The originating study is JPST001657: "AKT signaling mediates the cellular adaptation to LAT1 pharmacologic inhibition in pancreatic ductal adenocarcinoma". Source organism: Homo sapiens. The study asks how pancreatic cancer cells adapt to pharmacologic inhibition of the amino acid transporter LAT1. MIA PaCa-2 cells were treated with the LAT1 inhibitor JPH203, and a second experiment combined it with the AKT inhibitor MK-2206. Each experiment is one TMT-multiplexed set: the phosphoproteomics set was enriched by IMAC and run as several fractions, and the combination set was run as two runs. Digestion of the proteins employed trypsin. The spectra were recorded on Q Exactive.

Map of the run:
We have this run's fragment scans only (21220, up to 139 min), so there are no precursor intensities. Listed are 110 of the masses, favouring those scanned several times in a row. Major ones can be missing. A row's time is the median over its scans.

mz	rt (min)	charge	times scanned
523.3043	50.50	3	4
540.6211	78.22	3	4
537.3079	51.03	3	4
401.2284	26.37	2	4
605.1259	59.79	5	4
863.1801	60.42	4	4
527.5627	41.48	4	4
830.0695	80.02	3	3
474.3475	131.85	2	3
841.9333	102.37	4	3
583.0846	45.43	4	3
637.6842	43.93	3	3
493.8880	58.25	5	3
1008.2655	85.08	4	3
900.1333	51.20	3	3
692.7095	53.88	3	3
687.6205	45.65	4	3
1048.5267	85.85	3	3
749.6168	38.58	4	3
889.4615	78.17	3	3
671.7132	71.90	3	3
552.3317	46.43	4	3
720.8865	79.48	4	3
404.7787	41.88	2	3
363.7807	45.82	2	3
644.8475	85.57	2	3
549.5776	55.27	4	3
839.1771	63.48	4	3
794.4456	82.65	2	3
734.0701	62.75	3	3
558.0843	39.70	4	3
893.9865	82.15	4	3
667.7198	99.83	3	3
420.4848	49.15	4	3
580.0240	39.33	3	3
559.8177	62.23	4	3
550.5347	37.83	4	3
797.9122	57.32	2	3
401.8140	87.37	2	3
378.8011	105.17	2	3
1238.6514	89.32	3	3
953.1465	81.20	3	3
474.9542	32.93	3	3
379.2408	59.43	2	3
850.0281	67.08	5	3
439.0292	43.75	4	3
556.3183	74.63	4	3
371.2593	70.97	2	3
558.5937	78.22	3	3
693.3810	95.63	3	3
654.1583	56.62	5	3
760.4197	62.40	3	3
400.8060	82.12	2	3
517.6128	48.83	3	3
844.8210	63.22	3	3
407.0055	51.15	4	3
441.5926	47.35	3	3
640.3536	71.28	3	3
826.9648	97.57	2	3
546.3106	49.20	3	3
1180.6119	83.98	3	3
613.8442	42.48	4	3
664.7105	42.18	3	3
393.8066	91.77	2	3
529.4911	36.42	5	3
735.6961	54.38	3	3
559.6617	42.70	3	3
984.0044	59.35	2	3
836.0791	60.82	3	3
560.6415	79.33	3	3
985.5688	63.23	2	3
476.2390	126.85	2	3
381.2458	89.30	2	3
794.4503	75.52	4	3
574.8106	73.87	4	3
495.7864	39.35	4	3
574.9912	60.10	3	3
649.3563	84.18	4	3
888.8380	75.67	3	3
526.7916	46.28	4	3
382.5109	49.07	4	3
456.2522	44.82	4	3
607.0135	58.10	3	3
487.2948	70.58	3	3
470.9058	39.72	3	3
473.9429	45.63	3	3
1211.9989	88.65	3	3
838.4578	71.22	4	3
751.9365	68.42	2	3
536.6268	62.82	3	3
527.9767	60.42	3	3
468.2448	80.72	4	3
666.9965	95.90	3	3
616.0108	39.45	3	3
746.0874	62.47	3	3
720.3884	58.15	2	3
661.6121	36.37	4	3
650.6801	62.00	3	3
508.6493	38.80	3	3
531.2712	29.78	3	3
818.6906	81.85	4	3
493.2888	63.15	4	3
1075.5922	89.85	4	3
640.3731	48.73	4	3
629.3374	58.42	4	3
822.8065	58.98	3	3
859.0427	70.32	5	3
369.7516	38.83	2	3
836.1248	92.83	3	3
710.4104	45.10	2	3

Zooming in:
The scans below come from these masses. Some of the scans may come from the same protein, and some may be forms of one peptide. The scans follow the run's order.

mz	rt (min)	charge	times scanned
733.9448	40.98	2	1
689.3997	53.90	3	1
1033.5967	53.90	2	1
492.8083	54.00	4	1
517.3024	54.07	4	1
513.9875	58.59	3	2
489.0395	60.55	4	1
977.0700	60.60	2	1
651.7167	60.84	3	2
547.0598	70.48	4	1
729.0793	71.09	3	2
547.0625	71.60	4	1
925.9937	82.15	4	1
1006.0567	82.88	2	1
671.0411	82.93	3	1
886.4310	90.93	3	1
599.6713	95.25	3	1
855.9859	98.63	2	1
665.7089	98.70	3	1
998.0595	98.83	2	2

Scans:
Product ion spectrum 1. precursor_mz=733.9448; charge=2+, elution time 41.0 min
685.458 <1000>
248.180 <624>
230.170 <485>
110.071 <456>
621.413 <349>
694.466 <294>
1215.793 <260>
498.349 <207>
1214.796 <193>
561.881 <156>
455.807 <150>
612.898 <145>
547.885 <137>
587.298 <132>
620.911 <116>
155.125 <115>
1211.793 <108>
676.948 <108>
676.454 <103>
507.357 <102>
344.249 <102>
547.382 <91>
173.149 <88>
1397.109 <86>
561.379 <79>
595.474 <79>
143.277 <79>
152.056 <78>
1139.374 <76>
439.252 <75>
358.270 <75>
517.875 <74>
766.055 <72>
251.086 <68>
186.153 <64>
Peak annotations: 110.07 [imm H], 230.17 [cleaved tag], 358.27 [a1], 685.46 [b4]
Best hit: [TMT6plex]-RLSVAAAISHGR - 40%
From: Large ribosomal subunit protein bL17m (MRPL17, Q9NRX2), if the peptide is right

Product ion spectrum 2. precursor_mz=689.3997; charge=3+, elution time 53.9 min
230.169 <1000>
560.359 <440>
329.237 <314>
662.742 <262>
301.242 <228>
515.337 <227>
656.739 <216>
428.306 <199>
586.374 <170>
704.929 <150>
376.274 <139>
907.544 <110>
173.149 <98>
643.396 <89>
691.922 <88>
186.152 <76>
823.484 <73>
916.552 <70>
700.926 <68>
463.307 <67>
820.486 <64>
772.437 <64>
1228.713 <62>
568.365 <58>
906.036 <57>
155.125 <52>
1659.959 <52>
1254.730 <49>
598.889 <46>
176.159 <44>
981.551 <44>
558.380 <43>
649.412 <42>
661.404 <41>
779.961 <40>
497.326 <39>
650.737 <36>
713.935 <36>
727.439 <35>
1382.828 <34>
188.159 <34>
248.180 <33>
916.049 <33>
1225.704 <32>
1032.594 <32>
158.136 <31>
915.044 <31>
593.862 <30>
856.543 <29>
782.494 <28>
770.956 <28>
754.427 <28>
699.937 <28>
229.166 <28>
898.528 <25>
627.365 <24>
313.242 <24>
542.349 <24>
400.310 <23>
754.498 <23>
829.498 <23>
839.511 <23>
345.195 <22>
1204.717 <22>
Peak annotations: 230.17 [cleaved tag], 301.24 [a1], 329.24 [b1], 376.27 [y1], 400.31 [a2], 428.31 [b2], 463.31 [y2], 497.33 [b3-H2O], 515.34 [b3], 542.35 [y3-H2O], 558.38 [a4], 560.36 [y3], 568.37 [b4-H2O], 586.37 [b4], 593.86 [y7-H3PO4++], 598.89 [b8++], 643.40 [y4-H3PO4], 656.74 [precursor-H3PO4+++], 691.92 [y9-H3PO4++], 704.93 [b10-H3PO4++], 727.44 [y10-H3PO4++], 754.50 [a6], 770.96 [y11-H3PO4++], 772.44 [y5-H3PO4], 782.49 [b6], 820.49 [y12-H3PO4++], 839.51 [b7], 1382.83 [y9-H3PO4]
Best hit: [TMT6plex]-VVSAPVGK[TMT6plex]ET[Phospho]PSK[TMT6plex] - 99%
From: Origin recognition complex subunit 2 (ORC2, Q13416)

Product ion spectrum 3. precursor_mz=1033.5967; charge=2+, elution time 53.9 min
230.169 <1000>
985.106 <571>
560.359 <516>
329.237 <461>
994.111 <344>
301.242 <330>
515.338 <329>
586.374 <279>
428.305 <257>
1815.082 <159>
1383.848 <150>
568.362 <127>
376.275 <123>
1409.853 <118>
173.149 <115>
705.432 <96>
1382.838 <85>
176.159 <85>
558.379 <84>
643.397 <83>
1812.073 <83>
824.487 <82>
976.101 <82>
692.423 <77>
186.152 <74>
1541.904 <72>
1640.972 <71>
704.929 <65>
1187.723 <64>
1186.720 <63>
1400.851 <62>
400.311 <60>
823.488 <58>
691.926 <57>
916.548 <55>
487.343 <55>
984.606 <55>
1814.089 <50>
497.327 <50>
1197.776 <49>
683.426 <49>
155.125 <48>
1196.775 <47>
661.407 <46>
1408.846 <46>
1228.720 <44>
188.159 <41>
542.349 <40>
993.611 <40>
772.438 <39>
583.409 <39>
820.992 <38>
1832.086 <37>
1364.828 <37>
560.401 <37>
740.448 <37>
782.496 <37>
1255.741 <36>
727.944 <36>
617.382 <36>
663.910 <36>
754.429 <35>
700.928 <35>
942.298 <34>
Same neutral mass as scan 2, at another charge and at about the same time. Shared peaks include scan 2's b1, b2, b3, b4, b6, y1 and y3.
Peak annotations: 230.17 [cleaved tag], 301.24 [a1], 329.24 [b1], 376.28 [y1], 400.31 [a2], 428.31 [b2], 487.34 [a3], 497.33 [b3-H2O], 515.34 [b3], 542.35 [y3-H2O], 558.38 [a4], 560.36 [y3], 568.36 [b4-H2O], 586.37 [b4], 643.40 [y4-H3PO4], 683.43 [b5], 691.93 [y9-H3PO4++], 692.42 [y9-H3PO4++ 13C], 704.93 [b10-H3PO4++], 705.43 [b10-H3PO4++ 13C], 740.45 [internal-PVGK[TMT6plex]E], 772.44 [y5-H3PO4], 782.50 [b6], 984.61 [precursor-H3PO4++], 1186.72 [y7-H3PO4], 1187.72 [y7-H3PO4 13C], 1196.78 [b8], 1197.78 [b8 13C], 1382.84 [y9-H3PO4], 1408.85 [b10-H3PO4]
Best hit: [TMT6plex]-VVSAPVGK[TMT6plex]ET[Phospho]PSK[TMT6plex] - 99%
From: Origin recognition complex subunit 2 (ORC2, Q13416)

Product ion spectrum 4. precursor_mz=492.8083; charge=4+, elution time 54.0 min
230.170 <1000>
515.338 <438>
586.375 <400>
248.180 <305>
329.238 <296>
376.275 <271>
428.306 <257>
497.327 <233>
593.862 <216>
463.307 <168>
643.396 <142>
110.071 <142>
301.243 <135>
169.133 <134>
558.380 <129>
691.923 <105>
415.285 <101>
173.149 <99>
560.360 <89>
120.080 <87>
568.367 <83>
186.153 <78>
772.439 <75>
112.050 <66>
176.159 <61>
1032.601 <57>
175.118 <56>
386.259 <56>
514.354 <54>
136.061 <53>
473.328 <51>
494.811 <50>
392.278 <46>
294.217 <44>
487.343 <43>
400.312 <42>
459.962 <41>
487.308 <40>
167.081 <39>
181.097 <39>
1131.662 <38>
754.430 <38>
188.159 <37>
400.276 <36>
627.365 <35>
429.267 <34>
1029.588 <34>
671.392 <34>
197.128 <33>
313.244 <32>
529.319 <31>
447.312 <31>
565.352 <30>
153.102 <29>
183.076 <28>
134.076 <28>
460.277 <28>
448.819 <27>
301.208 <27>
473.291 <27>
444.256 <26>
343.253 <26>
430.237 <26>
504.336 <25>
Relative to scan 2, the neutral mass is about 97.97 Da lighter. Shared peaks include scan 2's b1, b2, b3, b4, y1, y2 and y3.
Peak annotations: 153.10 [internal-T[Dehydrated]P-CO], 169.13 [internal-PV-CO], 181.10 [internal-T[Dehydrated]P], 197.13 [internal-PV], 230.17 [cleaved tag], 301.24 [a1], 329.24 [b1], 376.28 [y1], 400.31 [a2], 415.29 [internal-GK[TMT6plex]], 428.31 [b2], 429.27 [y8+++], 463.31 [y2], 487.31 [internal-K[TMT6plex]E], 487.34 [a3], 497.33 [b3-H2O], 514.35 [internal-VGK[TMT6plex]], 515.34 [b3], 558.38 [a4], 560.36 [y3], 565.35 [y6++], 568.37 [b4-H2O], 586.38 [b4], 593.86 [y7++], 627.37 [internal-GK[TMT6plex]ET[Dehydrated]], 643.40 [y4], 691.92 [y9++], 754.43 [y5-H2O], 772.44 [y5]
Best hit: [TMT6plex]-VVSAPVGK[TMT6plex]ET[Dehydrated]PSK[TMT6plex] - 90%
From: Origin recognition complex subunit 2 (ORC2, Q13416)

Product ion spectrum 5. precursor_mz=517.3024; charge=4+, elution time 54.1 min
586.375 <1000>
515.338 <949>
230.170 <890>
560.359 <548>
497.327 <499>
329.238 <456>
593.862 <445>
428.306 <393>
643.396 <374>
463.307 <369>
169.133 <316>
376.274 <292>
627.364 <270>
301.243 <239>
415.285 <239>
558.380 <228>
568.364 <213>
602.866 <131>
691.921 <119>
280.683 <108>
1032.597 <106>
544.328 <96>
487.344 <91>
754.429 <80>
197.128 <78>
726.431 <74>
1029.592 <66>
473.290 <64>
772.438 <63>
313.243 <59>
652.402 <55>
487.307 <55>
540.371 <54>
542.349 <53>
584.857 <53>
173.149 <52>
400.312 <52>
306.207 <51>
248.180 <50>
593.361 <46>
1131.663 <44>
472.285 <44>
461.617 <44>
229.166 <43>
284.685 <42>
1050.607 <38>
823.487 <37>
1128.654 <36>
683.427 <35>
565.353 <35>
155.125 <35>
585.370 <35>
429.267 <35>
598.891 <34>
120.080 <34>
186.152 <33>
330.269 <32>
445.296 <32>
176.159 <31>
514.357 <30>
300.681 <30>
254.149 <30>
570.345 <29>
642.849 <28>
Same neutral mass as scan 3, at another charge and at about the same time. Shared peaks include that scan's b1, b2, b3, b4, b5, y1 and y3.
Peak annotations: 169.13 [internal-PV-CO], 197.13 [internal-PV], 230.17 [cleaved tag], 254.15 [internal-PVG], 280.68 [y3++], 301.24 [a1], 329.24 [b1], 376.27 [y1], 400.31 [a2], 415.29 [internal-GK[TMT6plex]], 428.31 [b2], 445.30 [y2-H2O], 463.31 [y2], 487.31 [internal-K[TMT6plex]E], 487.34 [a3], 497.33 [b3-H2O], 514.36 [internal-VGK[TMT6plex]], 515.34 [b3], 542.35 [y3-H2O], 544.33 [internal-GK[TMT6plex]E], 558.38 [a4], 560.36 [y3], 565.35 [y6-H3PO4++], 568.36 [b4-H2O], 586.38 [b4], 593.86 [y7-H3PO4++], 598.89 [b8++], 642.85 [y7++], 643.40 [y4-H3PO4], 683.43 [b5], 691.92 [y9-H3PO4++], 772.44 [y5-H3PO4]
Best hit: [TMT6plex]-VVSAPVGK[TMT6plex]ET[Phospho]PSK[TMT6plex] - 99%
From: Origin recognition complex subunit 2 (ORC2, Q13416)

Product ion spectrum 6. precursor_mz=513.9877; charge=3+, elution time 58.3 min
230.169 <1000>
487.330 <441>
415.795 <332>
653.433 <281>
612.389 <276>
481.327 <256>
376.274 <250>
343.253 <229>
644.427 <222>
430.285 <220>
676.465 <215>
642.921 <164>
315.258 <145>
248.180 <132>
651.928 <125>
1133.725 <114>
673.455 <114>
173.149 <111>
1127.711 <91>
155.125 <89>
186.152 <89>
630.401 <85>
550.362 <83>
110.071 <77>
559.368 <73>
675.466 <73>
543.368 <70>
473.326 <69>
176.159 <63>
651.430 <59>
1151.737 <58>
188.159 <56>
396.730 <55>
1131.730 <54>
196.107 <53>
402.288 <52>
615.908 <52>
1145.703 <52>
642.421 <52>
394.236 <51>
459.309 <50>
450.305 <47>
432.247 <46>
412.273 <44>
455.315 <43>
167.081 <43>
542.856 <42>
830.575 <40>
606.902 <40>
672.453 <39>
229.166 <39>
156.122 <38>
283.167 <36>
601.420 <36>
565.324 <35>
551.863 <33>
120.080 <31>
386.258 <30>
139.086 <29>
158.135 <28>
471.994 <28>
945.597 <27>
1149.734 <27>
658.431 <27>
Peak annotations: 230.17 [cleaved tag], 315.26 [a1], 343.25 [b1], 376.27 [y1], 402.29 [a2], 412.27 [b2-H2O], 415.80 [y3++], 430.29 [b2], 450.31 [y4-H3PO4++], 455.32 [y2-H2O], 473.33 [y2], 481.33 [precursor-H3PO4+++], 543.37 [b3], 550.36 [y6-H3PO4++], 612.39 [b4-H3PO4], 830.58 [y3]
Best hit: [TMT6plex]-LSLS[Phospho]K[TMT6plex]PK[TMT6plex] - 95%
From: RecQ-like DNA helicase BLM (BLM, P54132)

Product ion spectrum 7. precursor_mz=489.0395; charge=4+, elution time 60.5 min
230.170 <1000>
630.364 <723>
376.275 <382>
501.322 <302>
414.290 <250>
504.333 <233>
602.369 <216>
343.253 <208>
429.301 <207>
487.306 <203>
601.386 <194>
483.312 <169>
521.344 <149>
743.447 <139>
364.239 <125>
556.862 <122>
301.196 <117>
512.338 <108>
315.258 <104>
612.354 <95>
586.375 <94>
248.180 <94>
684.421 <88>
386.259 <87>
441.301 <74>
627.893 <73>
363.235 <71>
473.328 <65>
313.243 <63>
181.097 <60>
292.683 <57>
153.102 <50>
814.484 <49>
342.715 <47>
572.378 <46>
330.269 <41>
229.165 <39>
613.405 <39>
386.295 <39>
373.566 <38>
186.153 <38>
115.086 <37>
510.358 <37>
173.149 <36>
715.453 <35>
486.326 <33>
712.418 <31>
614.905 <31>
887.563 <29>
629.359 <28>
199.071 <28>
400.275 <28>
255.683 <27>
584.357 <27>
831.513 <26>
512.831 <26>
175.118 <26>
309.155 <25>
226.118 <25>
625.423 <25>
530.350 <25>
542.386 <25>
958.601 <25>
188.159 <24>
Peak annotations: 226.12 [internal-PQ], 230.17 [cleaved tag], 292.68 [y3-NH3++], 301.20 [y3++], 315.26 [a1], 342.72 [y4-H3PO4++], 343.25 [b1], 376.28 [y1], 386.30 [a2], 414.29 [b2], 429.30 [internal-AK[TMT6plex]], 473.33 [a3], 483.31 [b3-H2O], 487.31 [y2-NH3], 501.32 [b3], 504.33 [y2], 521.34 [y5-H3PO4++], 542.39 [internal-LAK[TMT6plex]], 556.86 [y6-H3PO4++], 584.36 [y3-NH3], 586.38 [b7++], 601.39 [y3], 602.37 [a4], 612.35 [b4-H2O], 613.41 [y7-H3PO4++], 627.89 [b8-H3PO4++], 630.36 [b4], 684.42 [y4-H3PO4], 715.45 [a5], 743.45 [b5], 814.48 [b6]
Best hit: [TMT6plex]-LASELAK[TMT6plex]T[Phospho]PQK[TMT6plex] - 99%
From: Origin recognition complex subunit 2 (ORC2, Q13416)

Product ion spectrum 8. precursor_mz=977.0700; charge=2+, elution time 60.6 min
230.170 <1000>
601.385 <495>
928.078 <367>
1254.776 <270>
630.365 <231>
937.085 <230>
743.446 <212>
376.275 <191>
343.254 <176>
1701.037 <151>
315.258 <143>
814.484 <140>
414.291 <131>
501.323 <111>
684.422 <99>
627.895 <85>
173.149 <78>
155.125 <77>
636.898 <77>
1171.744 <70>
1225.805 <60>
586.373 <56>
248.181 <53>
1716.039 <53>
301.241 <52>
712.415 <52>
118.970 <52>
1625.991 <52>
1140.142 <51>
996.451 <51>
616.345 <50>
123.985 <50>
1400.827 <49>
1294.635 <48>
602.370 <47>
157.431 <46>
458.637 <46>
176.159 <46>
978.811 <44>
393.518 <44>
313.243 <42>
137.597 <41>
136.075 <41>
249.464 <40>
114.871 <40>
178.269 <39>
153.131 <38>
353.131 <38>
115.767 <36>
Same neutral mass as scan 7, in a different charge state and at about the same time. The peaks in common include that scan's b2, b3, b4, b5, b6, b7++, y1 and y3.
Peak annotations: 230.17 [cleaved tag], 315.26 [a1], 343.25 [b1], 376.28 [y1], 414.29 [b2], 501.32 [b3], 586.37 [b7++], 601.39 [y3], 602.37 [a4], 627.90 [b8-H3PO4++], 630.37 [b4], 684.42 [y4-H3PO4], 743.45 [b5], 814.48 [b6], 928.08 [precursor-H3PO4++], 1171.74 [b7], 1225.81 [y7-H3PO4], 1254.78 [b8-H3PO4]
Best hit: [TMT6plex]-LASELAK[TMT6plex]T[Phospho]PQK[TMT6plex] - 99%
From: Origin recognition complex subunit 2 (ORC2, Q13416)

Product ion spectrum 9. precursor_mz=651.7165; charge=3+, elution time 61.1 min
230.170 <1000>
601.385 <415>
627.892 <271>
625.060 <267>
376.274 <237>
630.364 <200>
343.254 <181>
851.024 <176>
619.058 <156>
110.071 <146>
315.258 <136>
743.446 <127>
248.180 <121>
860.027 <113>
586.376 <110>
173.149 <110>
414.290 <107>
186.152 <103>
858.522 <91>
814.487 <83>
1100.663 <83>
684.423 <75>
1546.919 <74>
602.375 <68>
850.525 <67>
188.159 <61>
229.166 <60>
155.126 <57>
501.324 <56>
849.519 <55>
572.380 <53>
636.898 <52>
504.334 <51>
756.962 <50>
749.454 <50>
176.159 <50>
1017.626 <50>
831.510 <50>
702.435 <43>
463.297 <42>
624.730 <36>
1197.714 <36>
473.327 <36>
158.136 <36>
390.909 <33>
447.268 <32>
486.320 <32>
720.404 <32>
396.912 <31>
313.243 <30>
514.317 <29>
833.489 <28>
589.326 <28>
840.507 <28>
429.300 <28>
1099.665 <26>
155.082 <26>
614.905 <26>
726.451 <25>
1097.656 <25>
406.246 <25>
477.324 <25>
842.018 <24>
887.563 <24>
The same neutral mass as scan 7, at another charge. Shared peaks include scan 7's b3, b4, b5, b6, b7++, y1, y2 and y3.
Peak annotations: 230.17 [cleaved tag], 315.26 [a1], 343.25 [b1], 376.27 [y1], 414.29 [b2], 473.33 [a3], 486.32 [y2-H2O], 501.32 [b3], 504.33 [y2], 586.38 [b7++], 601.39 [y3], 619.06 [precursor-H3PO4+++], 627.89 [b8-H3PO4++], 630.36 [b4], 684.42 [y4-H3PO4], 743.45 [b5], 756.96 [y10-H3PO4++], 814.49 [b6]
Best hit: [TMT6plex]-LASELAK[TMT6plex]T[Phospho]PQK[TMT6plex] - 99%
From: Origin recognition complex subunit 2 (ORC2, Q13416)

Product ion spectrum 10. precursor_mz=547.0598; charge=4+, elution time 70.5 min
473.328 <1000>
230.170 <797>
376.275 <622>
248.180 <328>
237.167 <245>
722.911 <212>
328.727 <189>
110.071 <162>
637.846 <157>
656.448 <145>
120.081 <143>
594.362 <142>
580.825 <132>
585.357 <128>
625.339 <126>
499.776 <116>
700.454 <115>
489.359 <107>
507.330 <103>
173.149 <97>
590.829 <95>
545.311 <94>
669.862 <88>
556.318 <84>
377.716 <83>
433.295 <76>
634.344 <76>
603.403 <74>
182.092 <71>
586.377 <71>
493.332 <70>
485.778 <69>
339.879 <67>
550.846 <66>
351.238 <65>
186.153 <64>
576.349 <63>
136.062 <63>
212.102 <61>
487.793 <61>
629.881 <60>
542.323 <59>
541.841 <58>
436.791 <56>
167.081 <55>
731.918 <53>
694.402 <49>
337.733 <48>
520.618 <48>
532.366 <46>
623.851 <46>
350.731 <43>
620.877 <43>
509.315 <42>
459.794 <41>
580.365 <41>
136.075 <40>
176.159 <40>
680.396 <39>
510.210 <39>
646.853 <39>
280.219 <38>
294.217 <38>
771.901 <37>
Peak annotations: 120.08 [imm F], 230.17 [cleaved tag], 237.17 [y2++], 294.22 [b1++], 328.73 [b2-H3PO4++], 350.73 [y5++], 376.28 [y1], 377.72 [b2++], 473.33 [y2], 499.78 [b4++], 507.33 [b5-H3PO4++], 550.85 [b6-H3PO4++], 556.32 [b5++], 590.83 [b6-H2O++], 594.36 [b7-H3PO4++], 629.88 [b8-H3PO4++], 634.34 [b7-H2O++], 656.45 [b2-H3PO4], 669.86 [b8-H2O++], 694.40 [b9-H3PO4++], 700.45 [y5], 722.91 [b10-H3PO4++], 771.90 [b10++]
Best hit: [TMT6plex]-K[TMT6plex]S[Phospho]PFLSSAEGAVPK[TMT6plex] - 99%
From: Ankyrin repeat domain-containing protein 11 (ANKRD11, Q6UB99)

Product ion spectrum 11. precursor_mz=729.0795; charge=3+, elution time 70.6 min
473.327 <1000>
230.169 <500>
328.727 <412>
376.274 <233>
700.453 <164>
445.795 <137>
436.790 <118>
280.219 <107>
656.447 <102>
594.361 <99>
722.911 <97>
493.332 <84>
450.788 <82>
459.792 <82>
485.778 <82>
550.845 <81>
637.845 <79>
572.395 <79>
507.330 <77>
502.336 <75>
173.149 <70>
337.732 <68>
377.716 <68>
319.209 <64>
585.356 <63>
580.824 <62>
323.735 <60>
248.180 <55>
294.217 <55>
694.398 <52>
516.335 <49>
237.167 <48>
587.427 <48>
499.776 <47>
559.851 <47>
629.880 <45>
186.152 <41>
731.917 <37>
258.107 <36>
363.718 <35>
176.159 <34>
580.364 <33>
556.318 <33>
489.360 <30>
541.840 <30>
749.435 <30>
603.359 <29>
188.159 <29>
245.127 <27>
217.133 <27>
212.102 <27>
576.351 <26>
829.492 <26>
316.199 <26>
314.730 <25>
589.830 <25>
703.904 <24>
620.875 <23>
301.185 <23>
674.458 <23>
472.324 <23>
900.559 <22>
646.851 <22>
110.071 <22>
Same neutral mass as scan 10, in a different charge state and at about the same time. Shared peaks include that scan's b1++, b2++, b4++, b5++, y1, y2, y2++ and y5.
Peak annotations: 217.13 [internal-PF-CO], 230.17 [cleaved tag], 237.17 [y2++], 245.13 [internal-PF], 258.11 [internal-AEG], 294.22 [b1++], 328.73 [b2-H3PO4++], 376.27 [y1], 377.72 [b2++], 450.79 [b4-H3PO4++], 473.33 [y2], 499.78 [b4++], 507.33 [b5-H3PO4++], 550.85 [b6-H3PO4++], 556.32 [b5++], 572.40 [y3], 587.43 [b1], 594.36 [b7-H3PO4++], 629.88 [b8-H3PO4++], 656.45 [b2-H3PO4], 694.40 [b9-H3PO4++], 700.45 [y5], 722.91 [b10-H3PO4++], 829.49 [y6]
Best hit: [TMT6plex]-K[TMT6plex]S[Phospho]PFLSSAEGAVPK[TMT6plex] - 99%
From: Ankyrin repeat domain-containing protein 11 (ANKRD11, Q6UB99)

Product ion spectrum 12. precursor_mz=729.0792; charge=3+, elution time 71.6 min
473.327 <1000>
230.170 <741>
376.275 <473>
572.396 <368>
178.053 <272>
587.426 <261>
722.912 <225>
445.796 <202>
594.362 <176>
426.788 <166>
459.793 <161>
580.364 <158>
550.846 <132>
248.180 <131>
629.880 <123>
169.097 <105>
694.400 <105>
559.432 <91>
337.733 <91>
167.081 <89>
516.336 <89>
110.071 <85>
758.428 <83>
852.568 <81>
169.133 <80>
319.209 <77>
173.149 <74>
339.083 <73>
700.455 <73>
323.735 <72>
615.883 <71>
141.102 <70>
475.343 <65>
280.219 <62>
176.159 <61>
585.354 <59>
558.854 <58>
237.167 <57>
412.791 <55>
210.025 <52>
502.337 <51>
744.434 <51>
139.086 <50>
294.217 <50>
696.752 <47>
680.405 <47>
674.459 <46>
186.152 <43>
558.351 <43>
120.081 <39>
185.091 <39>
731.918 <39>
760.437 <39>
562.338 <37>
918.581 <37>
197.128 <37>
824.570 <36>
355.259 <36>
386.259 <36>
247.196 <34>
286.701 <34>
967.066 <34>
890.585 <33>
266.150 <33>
The same precursor as scan 11. A modification may sit on another residue here, which would move the fragments between the two sites. The peaks in common include scan 11's b1, b1++, y1, y2, y2++, y3 and y5.
Peak annotations: 120.08 [imm F], 167.08 [internal-SP-H2O], 169.13 [internal-VP-CO], 185.09 [internal-SP], 197.13 [internal-VP], 230.17 [cleaved tag], 237.17 [y2++], 286.70 [y3++], 294.22 [b1++], 337.73 [b2++], 376.28 [y1], 386.26 [b3++], 459.79 [b4++], 473.33 [y2], 516.34 [b5++], 550.85 [b6-H3PO4++], 559.43 [a1], 572.40 [y3], 587.43 [b1], 594.36 [b7-H3PO4++], 629.88 [b8-H3PO4++], 674.46 [b2], 694.40 [b9-H3PO4++], 700.46 [y5], 722.91 [b10-H3PO4++], 758.43 [b11-H3PO4++], 890.59 [a4], 918.58 [b4]
Best hit: [TMT6plex]-K[TMT6plex]SPFLS[Phospho]SAEGAVPK[TMT6plex] - 90%; else [TMT6plex]-K[TMT6plex]SPFLSS[Phospho]AEGAVPK[TMT6plex] - 5%
Positional isomers that this scan does not fully resolve.
From: Ankyrin repeat domain-containing protein 11 (ANKRD11, Q6UB99)

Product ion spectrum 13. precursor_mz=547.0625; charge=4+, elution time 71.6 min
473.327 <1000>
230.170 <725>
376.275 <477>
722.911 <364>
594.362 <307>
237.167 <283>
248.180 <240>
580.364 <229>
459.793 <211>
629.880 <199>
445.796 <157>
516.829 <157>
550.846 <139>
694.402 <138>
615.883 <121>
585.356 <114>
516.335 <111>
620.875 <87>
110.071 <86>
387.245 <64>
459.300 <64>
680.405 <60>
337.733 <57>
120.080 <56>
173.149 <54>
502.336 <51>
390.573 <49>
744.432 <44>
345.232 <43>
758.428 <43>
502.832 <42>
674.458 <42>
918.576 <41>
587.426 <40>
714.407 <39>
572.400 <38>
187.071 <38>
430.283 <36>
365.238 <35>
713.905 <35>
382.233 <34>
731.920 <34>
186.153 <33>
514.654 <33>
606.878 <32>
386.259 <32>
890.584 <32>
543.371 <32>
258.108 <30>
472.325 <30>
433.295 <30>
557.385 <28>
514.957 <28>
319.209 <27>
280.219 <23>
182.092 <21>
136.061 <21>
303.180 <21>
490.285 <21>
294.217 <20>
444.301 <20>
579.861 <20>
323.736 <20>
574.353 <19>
The same neutral mass as scan 11, at another charge. A modification may sit on another residue here, which would move the fragments between the two sites. The peaks in common include scan 11's b1, b1++, y1, y2, y2++ and y3.
Peak annotations: 120.08 [imm F], 187.07 [internal-EG], 230.17 [cleaved tag], 237.17 [y2++], 258.11 [internal-AEG], 294.22 [b1++], 337.73 [b2++], 376.28 [y1], 386.26 [b3++], 459.79 [b4++], 473.33 [y2], 516.34 [b5++], 550.85 [b6-H3PO4++], 572.40 [y3], 587.43 [b1], 594.36 [b7-H3PO4++], 629.88 [b8-H3PO4++], 674.46 [b2], 694.40 [b9-H3PO4++], 722.91 [b10-H3PO4++], 758.43 [b11-H3PO4++], 890.58 [a4], 918.58 [b4]
Best hit: [TMT6plex]-K[TMT6plex]SPFLS[Phospho]SAEGAVPK[TMT6plex] - 90%; else [TMT6plex]-K[TMT6plex]SPFLSS[Phospho]AEGAVPK[TMT6plex] - 10%
Positional isomers that this scan does not fully resolve.
From: Ankyrin repeat domain-containing protein 11 (ANKRD11, Q6UB99)

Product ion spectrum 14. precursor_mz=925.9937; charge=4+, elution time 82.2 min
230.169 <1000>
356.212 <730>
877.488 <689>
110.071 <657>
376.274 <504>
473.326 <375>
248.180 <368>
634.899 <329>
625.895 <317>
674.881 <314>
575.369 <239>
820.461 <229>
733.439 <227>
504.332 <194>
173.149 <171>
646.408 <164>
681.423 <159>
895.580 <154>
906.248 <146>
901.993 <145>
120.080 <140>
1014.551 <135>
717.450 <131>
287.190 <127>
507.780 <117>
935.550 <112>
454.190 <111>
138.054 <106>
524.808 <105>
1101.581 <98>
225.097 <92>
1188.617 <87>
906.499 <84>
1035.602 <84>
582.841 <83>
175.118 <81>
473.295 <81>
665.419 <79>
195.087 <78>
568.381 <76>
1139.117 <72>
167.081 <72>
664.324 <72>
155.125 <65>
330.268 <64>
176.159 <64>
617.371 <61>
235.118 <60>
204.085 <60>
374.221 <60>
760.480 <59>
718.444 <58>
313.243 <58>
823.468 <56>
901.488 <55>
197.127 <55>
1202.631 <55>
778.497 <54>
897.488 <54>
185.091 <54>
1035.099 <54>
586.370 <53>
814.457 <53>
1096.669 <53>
Peak annotations: 110.07 [imm H], 120.08 [imm F], 167.08 [internal-PS-H2O], 185.09 [internal-PS], 195.09 [internal-HG], 225.10 [internal-SH], 230.17 [cleaved tag], 287.19 [b1], 356.21 [b2-H3PO4], 376.27 [y1], 454.19 [b2], 504.33 [y2], 507.78 [y8++], 568.38 [b7-H3PO4++], 575.37 [y3], 586.37 [internal-LK[TMT6plex]D], 617.37 [b7++], 625.90 [b8-H3PO4++], 646.41 [y4], 664.32 [b4], 665.42 [b5-H3PO4], 674.88 [b8++], 733.44 [y5], 778.50 [b6-H3PO4], 814.46 [b11-H2O++], 820.46 [y6], 823.47 [b11++], 877.49 [y7], 895.58 [internal-PLVLK[TMT6plex]D], 901.49 [precursor-H3PO4++++], 1014.55 [y8], 1035.10 [b16-H3PO4++], 1035.60 [b16-H3PO4++ 13C], 1101.58 [y9], 1188.62 [y10]
Best hit: [TMT6plex]-GS[Phospho]PLVLK[TMT6plex]DPSLFSSLSASSTSSHGSSAAQK[TMT6plex] - 99%
From: Ankyrin repeat domain-containing protein 11 (ANKRD11, Q6UB99)

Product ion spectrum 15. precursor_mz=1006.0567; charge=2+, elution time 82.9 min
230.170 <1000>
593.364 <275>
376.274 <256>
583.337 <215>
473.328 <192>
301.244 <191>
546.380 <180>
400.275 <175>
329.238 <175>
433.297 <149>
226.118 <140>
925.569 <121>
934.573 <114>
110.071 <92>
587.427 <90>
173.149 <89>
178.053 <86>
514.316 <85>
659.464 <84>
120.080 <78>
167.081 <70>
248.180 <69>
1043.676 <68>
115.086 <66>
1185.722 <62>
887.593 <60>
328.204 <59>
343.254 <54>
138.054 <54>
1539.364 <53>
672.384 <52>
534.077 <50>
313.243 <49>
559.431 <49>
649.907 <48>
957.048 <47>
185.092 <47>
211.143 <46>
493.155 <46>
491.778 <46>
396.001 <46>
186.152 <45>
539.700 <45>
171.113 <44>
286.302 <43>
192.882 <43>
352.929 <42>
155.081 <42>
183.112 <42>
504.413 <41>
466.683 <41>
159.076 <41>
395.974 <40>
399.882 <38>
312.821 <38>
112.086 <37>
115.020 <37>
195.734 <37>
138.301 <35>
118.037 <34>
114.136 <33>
Peak annotations: 230.17 [cleaved tag], 301.24 [a1], 329.24 [b1], 376.27 [y1], 400.28 [b2], 433.30 [y2], 514.32 [b3], 546.38 [y3], 583.34 [b4-H3PO4], 659.46 [y4]
Best hit: [TMT6plex]-VANS[Phospho]PTM[Oxidation]VNLLLGK[TMT6plex] - 95%
From: Ankyrin repeat domain-containing protein 11 (ANKRD11, Q6UB99)

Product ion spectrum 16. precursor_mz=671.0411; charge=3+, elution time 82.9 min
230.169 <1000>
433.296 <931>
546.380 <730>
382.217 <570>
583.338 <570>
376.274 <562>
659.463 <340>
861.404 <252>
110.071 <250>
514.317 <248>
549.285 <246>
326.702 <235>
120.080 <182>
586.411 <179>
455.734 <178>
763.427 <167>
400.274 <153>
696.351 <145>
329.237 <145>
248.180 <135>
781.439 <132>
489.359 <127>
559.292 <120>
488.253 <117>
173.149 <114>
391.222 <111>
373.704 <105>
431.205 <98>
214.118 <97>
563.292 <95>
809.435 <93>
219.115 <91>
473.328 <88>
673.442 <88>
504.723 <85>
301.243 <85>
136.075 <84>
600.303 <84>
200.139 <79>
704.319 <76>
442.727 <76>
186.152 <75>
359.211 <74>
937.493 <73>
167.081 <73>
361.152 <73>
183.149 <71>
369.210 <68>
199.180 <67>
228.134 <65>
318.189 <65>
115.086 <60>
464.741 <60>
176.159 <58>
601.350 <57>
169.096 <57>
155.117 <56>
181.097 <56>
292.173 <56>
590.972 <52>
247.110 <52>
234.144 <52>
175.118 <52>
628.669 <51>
The same neutral mass as scan 15, in a different charge state and at about the same time. Shared peaks include that scan's b1, b2, b3, y1, y2, y3 and y4.
Peak annotations: 230.17 [cleaved tag], 301.24 [a1], 329.24 [b1], 361.15 [internal-M[Oxidation]VN], 376.27 [y1], 400.27 [b2], 433.30 [y2], 514.32 [b3], 546.38 [y3], 583.34 [b4-H3PO4], 659.46 [y4], 781.44 [b6-H3PO4], 861.40 [b6-H2O]
Best hit: [TMT6plex]-VANS[Phospho]PTM[Oxidation]VNLLLGK[TMT6plex] - 98%
From: Ankyrin repeat domain-containing protein 11 (ANKRD11, Q6UB99)

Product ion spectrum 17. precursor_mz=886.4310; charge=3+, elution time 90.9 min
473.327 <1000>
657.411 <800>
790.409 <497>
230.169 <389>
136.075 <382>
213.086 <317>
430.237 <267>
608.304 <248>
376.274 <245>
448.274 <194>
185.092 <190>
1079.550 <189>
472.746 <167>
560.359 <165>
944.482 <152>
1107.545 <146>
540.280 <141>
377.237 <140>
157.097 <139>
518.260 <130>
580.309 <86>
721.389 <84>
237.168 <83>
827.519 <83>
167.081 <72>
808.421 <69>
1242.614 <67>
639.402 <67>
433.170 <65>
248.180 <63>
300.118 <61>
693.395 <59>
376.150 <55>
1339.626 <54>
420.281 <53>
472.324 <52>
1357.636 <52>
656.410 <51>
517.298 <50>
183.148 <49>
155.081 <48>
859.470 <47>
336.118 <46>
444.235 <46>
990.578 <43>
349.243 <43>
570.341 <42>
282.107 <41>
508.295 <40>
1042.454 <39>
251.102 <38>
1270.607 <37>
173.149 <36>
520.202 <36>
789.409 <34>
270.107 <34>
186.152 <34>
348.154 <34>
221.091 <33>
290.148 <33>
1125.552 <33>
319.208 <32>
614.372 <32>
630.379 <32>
Peak annotations: 136.08 [imm Y], 155.08 [internal-PG], 157.10 [internal-SP-CO], 167.08 [internal-SP-H2O], 185.09 [internal-SP], 213.09 [internal-PD], 221.09 [internal-GY], 230.17 [cleaved tag], 237.17 [y2++], 251.10 [internal-YS], 282.11 [internal-SPD-H2O], 300.12 [internal-SPD], 336.12 [internal-DYG], 348.15 [internal-YSP], 349.24 [a1], 376.15 [internal-PDY], 376.27 [y1], 377.24 [b1], 420.28 [a2], 433.17 [internal-PDYG], 448.27 [b2], 473.33 [y2], 560.36 [y3], 580.31 [a3], 608.30 [b3], 639.40 [y4-H2O], 657.41 [y4], 693.40 [a4], 721.39 [b4], 790.41 [b5-H3PO4], 827.52 [y6], 944.48 [b7-H3PO4], 990.58 [y7], 1042.45 [b7], 1107.55 [b8-H3PO4], 1270.61 [b9-H3PO4], 1357.64 [b10-H3PO4]
Best hit: [TMT6plex]-FAC[Carbamidomethyl]LS[Phospho]PGYYSPDYGLPSPK[TMT6plex] - 99%
From: Ankyrin repeat domain-containing protein 11 (ANKRD11, Q6UB99)

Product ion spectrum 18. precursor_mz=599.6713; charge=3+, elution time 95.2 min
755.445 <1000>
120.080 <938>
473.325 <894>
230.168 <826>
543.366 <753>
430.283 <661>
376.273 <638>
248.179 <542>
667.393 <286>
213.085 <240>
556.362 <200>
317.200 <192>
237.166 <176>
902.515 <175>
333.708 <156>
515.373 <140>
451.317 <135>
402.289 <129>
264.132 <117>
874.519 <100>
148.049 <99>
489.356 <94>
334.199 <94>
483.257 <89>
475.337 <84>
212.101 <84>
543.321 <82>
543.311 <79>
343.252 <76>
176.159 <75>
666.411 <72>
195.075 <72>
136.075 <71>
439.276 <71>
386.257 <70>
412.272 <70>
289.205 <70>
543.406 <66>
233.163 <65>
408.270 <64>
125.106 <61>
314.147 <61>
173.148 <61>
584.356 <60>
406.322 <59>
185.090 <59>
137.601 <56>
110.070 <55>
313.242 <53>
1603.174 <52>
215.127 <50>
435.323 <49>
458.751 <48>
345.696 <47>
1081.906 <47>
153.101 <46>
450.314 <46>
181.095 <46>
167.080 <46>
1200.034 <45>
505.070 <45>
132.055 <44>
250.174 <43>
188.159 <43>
Peak annotations: 120.08 [imm F], 185.09 [internal-PD-CO], 213.09 [internal-PD], 230.17 [cleaved tag], 237.17 [y2++], 289.21 [a1], 317.20 [b1], 376.27 [y1], 402.29 [a2], 412.27 [b2-H2O], 430.28 [b2], 473.33 [y2], 515.37 [a3], 543.37 [b3], 556.36 [y3-H3PO4], 755.45 [b5], 874.52 [a6], 902.52 [b6]
Best hit: [TMT6plex]-SLLPDFLQT[Phospho]PK[TMT6plex] - 99%
From: RecQ-like DNA helicase BLM (BLM, P54132)

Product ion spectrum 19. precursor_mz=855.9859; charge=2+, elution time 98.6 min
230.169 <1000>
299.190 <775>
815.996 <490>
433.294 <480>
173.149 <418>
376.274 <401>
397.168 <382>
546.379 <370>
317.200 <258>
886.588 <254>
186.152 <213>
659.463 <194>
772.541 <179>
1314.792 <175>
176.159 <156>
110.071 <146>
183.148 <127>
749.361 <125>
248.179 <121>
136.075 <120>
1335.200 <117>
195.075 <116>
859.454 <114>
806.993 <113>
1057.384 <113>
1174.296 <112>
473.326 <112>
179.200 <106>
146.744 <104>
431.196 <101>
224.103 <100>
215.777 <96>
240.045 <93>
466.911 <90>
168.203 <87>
Relative to scan 15, this peptide measures about 300.14 Da lighter. The peaks in common include scan 15's y1, y2, y3 and y4.
Peak annotations: 230.17 [cleaved tag], 376.27 [y1], 397.17 [b1], 433.29 [y2], 546.38 [y3], 659.46 [y4], 772.54 [y5], 806.99 [precursor-H3PO4++], 886.59 [y6], 1314.79 [y10]
Best hit: [TMT6plex]-S[Phospho]PTMVNLLLGK[TMT6plex] - 99%
From: Ankyrin repeat domain-containing protein 11 (ANKRD11, Q6UB99)

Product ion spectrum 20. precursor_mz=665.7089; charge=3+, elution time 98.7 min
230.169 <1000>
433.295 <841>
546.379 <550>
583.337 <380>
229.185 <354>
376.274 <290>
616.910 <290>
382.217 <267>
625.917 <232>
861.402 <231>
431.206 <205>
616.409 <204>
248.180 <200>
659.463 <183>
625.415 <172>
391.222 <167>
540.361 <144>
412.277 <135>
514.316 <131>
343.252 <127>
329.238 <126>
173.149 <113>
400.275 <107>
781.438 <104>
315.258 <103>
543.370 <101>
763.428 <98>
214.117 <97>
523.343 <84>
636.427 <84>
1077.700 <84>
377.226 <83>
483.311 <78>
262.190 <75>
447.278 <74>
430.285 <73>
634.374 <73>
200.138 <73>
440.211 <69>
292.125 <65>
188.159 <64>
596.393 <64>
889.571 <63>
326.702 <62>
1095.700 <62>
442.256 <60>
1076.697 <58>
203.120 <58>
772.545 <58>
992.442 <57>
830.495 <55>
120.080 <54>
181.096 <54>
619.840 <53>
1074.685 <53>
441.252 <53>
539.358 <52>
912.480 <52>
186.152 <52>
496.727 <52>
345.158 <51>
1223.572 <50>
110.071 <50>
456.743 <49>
Relative to scan 15, this peptide measures about 15.99 Da lighter. Shared peaks include scan 15's b1, b2, b3, y1, y2, y3 and y4.
Peak annotations: 230.17 [cleaved tag], 329.24 [b1], 345.16 [internal-MVN], 376.27 [y1], 400.28 [b2], 433.30 [y2], 514.32 [b3], 546.38 [y3], 583.34 [b4-H3PO4], 659.46 [y4], 772.55 [y5], 781.44 [b6-H3PO4], 861.40 [b6-H2O], 912.48 [b7-H3PO4], 992.44 [b7-H2O], 1223.57 [b9]
Best hit: [TMT6plex]-VANS[Phospho]PTMVNLLLGK[TMT6plex] - 99%
From: Ankyrin repeat domain-containing protein 11 (ANKRD11, Q6UB99)

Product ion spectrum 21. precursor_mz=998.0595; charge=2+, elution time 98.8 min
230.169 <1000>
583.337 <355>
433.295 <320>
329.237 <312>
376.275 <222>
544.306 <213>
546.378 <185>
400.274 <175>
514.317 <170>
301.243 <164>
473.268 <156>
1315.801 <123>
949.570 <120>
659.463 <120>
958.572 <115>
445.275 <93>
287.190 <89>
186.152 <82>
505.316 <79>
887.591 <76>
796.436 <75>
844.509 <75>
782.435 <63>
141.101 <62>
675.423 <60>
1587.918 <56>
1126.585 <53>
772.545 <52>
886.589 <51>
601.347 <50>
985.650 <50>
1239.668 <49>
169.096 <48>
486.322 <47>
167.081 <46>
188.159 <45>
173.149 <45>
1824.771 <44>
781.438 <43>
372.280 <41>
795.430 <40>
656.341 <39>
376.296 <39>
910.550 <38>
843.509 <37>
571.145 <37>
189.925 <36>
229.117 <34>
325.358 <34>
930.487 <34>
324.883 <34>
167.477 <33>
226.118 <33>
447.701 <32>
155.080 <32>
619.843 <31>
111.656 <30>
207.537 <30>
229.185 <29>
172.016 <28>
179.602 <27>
The same neutral mass as scan 20, at another charge and at about the same time. A modification may sit on another residue here, which would move the fragments between the two sites. Shared peaks include that scan's b1, b2, b3, y1, y2, y3, y4 and y5.
Peak annotations: 230.17 [cleaved tag], 301.24 [a1], 329.24 [b1], 372.28 [a2], 376.28 [y1], 400.27 [b2], 433.30 [y2], 486.32 [a3], 514.32 [b3], 546.38 [y3], 583.34 [b4-H2O], 601.35 [b4], 659.46 [y4], 772.55 [y5], 781.44 [b6-H3PO4], 886.59 [y6], 985.65 [y7]
Best hit: [TMT6plex]-VANSPT[Phospho]MVNLLLGK[TMT6plex] - 65%; else [TMT6plex]-VANS[Phospho]PTMVNLLLGK[TMT6plex] - 30%
Positional isomers that this scan does not fully resolve.
From: Ankyrin repeat domain-containing protein 11 (ANKRD11, Q6UB99)

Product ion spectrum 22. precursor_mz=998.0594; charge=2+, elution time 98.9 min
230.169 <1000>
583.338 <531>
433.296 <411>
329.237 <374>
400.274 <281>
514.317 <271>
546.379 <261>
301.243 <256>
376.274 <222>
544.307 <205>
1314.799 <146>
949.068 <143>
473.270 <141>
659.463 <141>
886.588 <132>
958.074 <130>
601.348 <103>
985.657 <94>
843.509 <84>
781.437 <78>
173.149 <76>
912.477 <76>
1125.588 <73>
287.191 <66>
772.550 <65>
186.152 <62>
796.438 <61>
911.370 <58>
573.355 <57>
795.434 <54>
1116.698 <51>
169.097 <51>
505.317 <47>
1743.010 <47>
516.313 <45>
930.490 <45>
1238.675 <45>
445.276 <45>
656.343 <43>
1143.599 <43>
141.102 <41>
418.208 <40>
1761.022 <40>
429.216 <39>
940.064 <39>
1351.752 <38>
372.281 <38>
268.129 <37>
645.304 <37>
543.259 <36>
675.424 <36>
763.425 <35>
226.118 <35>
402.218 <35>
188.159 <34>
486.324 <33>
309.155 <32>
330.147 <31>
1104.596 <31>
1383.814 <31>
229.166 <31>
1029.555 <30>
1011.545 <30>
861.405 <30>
The same neutral mass as scan 20, at another charge and at about the same time. Shared peaks include that scan's b1, b2, b3, y1, y2, y3, y4 and y5.
Peak annotations: 230.17 [cleaved tag], 301.24 [a1], 329.24 [b1], 330.15 [internal-PTM], 372.28 [a2], 376.27 [y1], 400.27 [b2], 429.22 [internal-PTMV], 433.30 [y2], 486.32 [a3], 514.32 [b3], 543.26 [internal-PTMVN], 546.38 [y3], 583.34 [b4-H3PO4], 656.34 [internal-PTMVNL], 659.46 [y4], 772.55 [y5], 781.44 [b6-H3PO4], 861.41 [b6-H2O], 886.59 [y6], 912.48 [b7-H3PO4], 949.07 [precursor-H3PO4++], 985.66 [y7], 1011.55 [b8-H3PO4], 1116.70 [y8], 1125.59 [b9-H3PO4], 1238.68 [b10-H3PO4], 1314.80 [y10], 1351.75 [b11-H3PO4], 1383.81 [y11-H3PO4]
Best hit: [TMT6plex]-VANS[Phospho]PTMVNLLLGK[TMT6plex] - 98%
From: Ankyrin repeat domain-containing protein 11 (ANKRD11, Q6UB99)

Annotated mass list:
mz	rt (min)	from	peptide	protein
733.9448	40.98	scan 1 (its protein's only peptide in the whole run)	[TMT6plex]-RLSVAAAISHGR (only a guess)	MRPL17, if the peptide is right (rests on one peptide)
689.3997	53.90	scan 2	[TMT6plex]-VVSAPVGK[TMT6plex]ET[Phospho]PSK[TMT6plex]	ORC2
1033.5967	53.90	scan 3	[TMT6plex]-VVSAPVGK[TMT6plex]ET[Phospho]PSK[TMT6plex]	ORC2
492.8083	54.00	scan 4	[TMT6plex]-VVSAPVGK[TMT6plex]ET[Dehydrated]PSK[TMT6plex]	ORC2
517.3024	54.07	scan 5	[TMT6plex]-VVSAPVGK[TMT6plex]ET[Phospho]PSK[TMT6plex]	ORC2
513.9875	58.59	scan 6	[TMT6plex]-LSLS[Phospho]K[TMT6plex]PK[TMT6plex]	BLM
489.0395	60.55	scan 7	[TMT6plex]-LASELAK[TMT6plex]T[Phospho]PQK[TMT6plex]	ORC2
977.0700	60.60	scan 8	[TMT6plex]-LASELAK[TMT6plex]T[Phospho]PQK[TMT6plex]	ORC2
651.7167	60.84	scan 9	[TMT6plex]-LASELAK[TMT6plex]T[Phospho]PQK[TMT6plex]	ORC2
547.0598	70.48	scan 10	[TMT6plex]-K[TMT6plex]S[Phospho]PFLSSAEGAVPK[TMT6plex]	ANKRD11
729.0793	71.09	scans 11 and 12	[TMT6plex]-K[TMT6plex]S[Phospho]PFLSSAEGAVPK[TMT6plex]	ANKRD11
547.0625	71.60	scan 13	[TMT6plex]-K[TMT6plex]SPFLS[Phospho]SAEGAVPK[TMT6plex] (site uncertain)	ANKRD11
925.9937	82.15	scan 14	[TMT6plex]-GS[Phospho]PLVLK[TMT6plex]DPSLFSSLSASSTSSHGSSAAQK[TMT6plex]	ANKRD11
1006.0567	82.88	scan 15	[TMT6plex]-VANS[Phospho]PTM[Oxidation]VNLLLGK[TMT6plex]	ANKRD11
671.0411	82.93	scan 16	[TMT6plex]-VANS[Phospho]PTM[Oxidation]VNLLLGK[TMT6plex]	ANKRD11
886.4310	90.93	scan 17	[TMT6plex]-FAC[Carbamidomethyl]LS[Phospho]PGYYSPDYGLPSPK[TMT6plex]	ANKRD11
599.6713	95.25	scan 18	[TMT6plex]-SLLPDFLQT[Phospho]PK[TMT6plex]	BLM
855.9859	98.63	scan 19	[TMT6plex]-S[Phospho]PTMVNLLLGK[TMT6plex]	ANKRD11
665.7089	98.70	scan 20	[TMT6plex]-VANS[Phospho]PTMVNLLLGK[TMT6plex]	ANKRD11
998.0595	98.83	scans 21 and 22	[TMT6plex]-VANS[Phospho]PTMVNLLLGK[TMT6plex]	ANKRD11

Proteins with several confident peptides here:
- Scans 2, 3, 4, 5, 7, 8 and 9: 2 peptides of Origin recognition complex subunit 2 (ORC2, Q13416). These scans cover residues 109-119 and 217-229 of its 577 residues.
- Scans 6 and 18: 2 peptides of RecQ-like DNA helicase BLM (BLM, P54132). These scans cover residues 25-31 and 106-116 of its 1417 residues.
- Scans 10, 11, 12, 13, 14, 15, 16, 17, 19, 20, 21 and 22: 5 peptides of Ankyrin repeat domain-containing protein 11 (ANKRD11, Q6UB99). These scans cover residues 273-286, 504-533, 608-621 and 1843-1861 of its 2663 residues.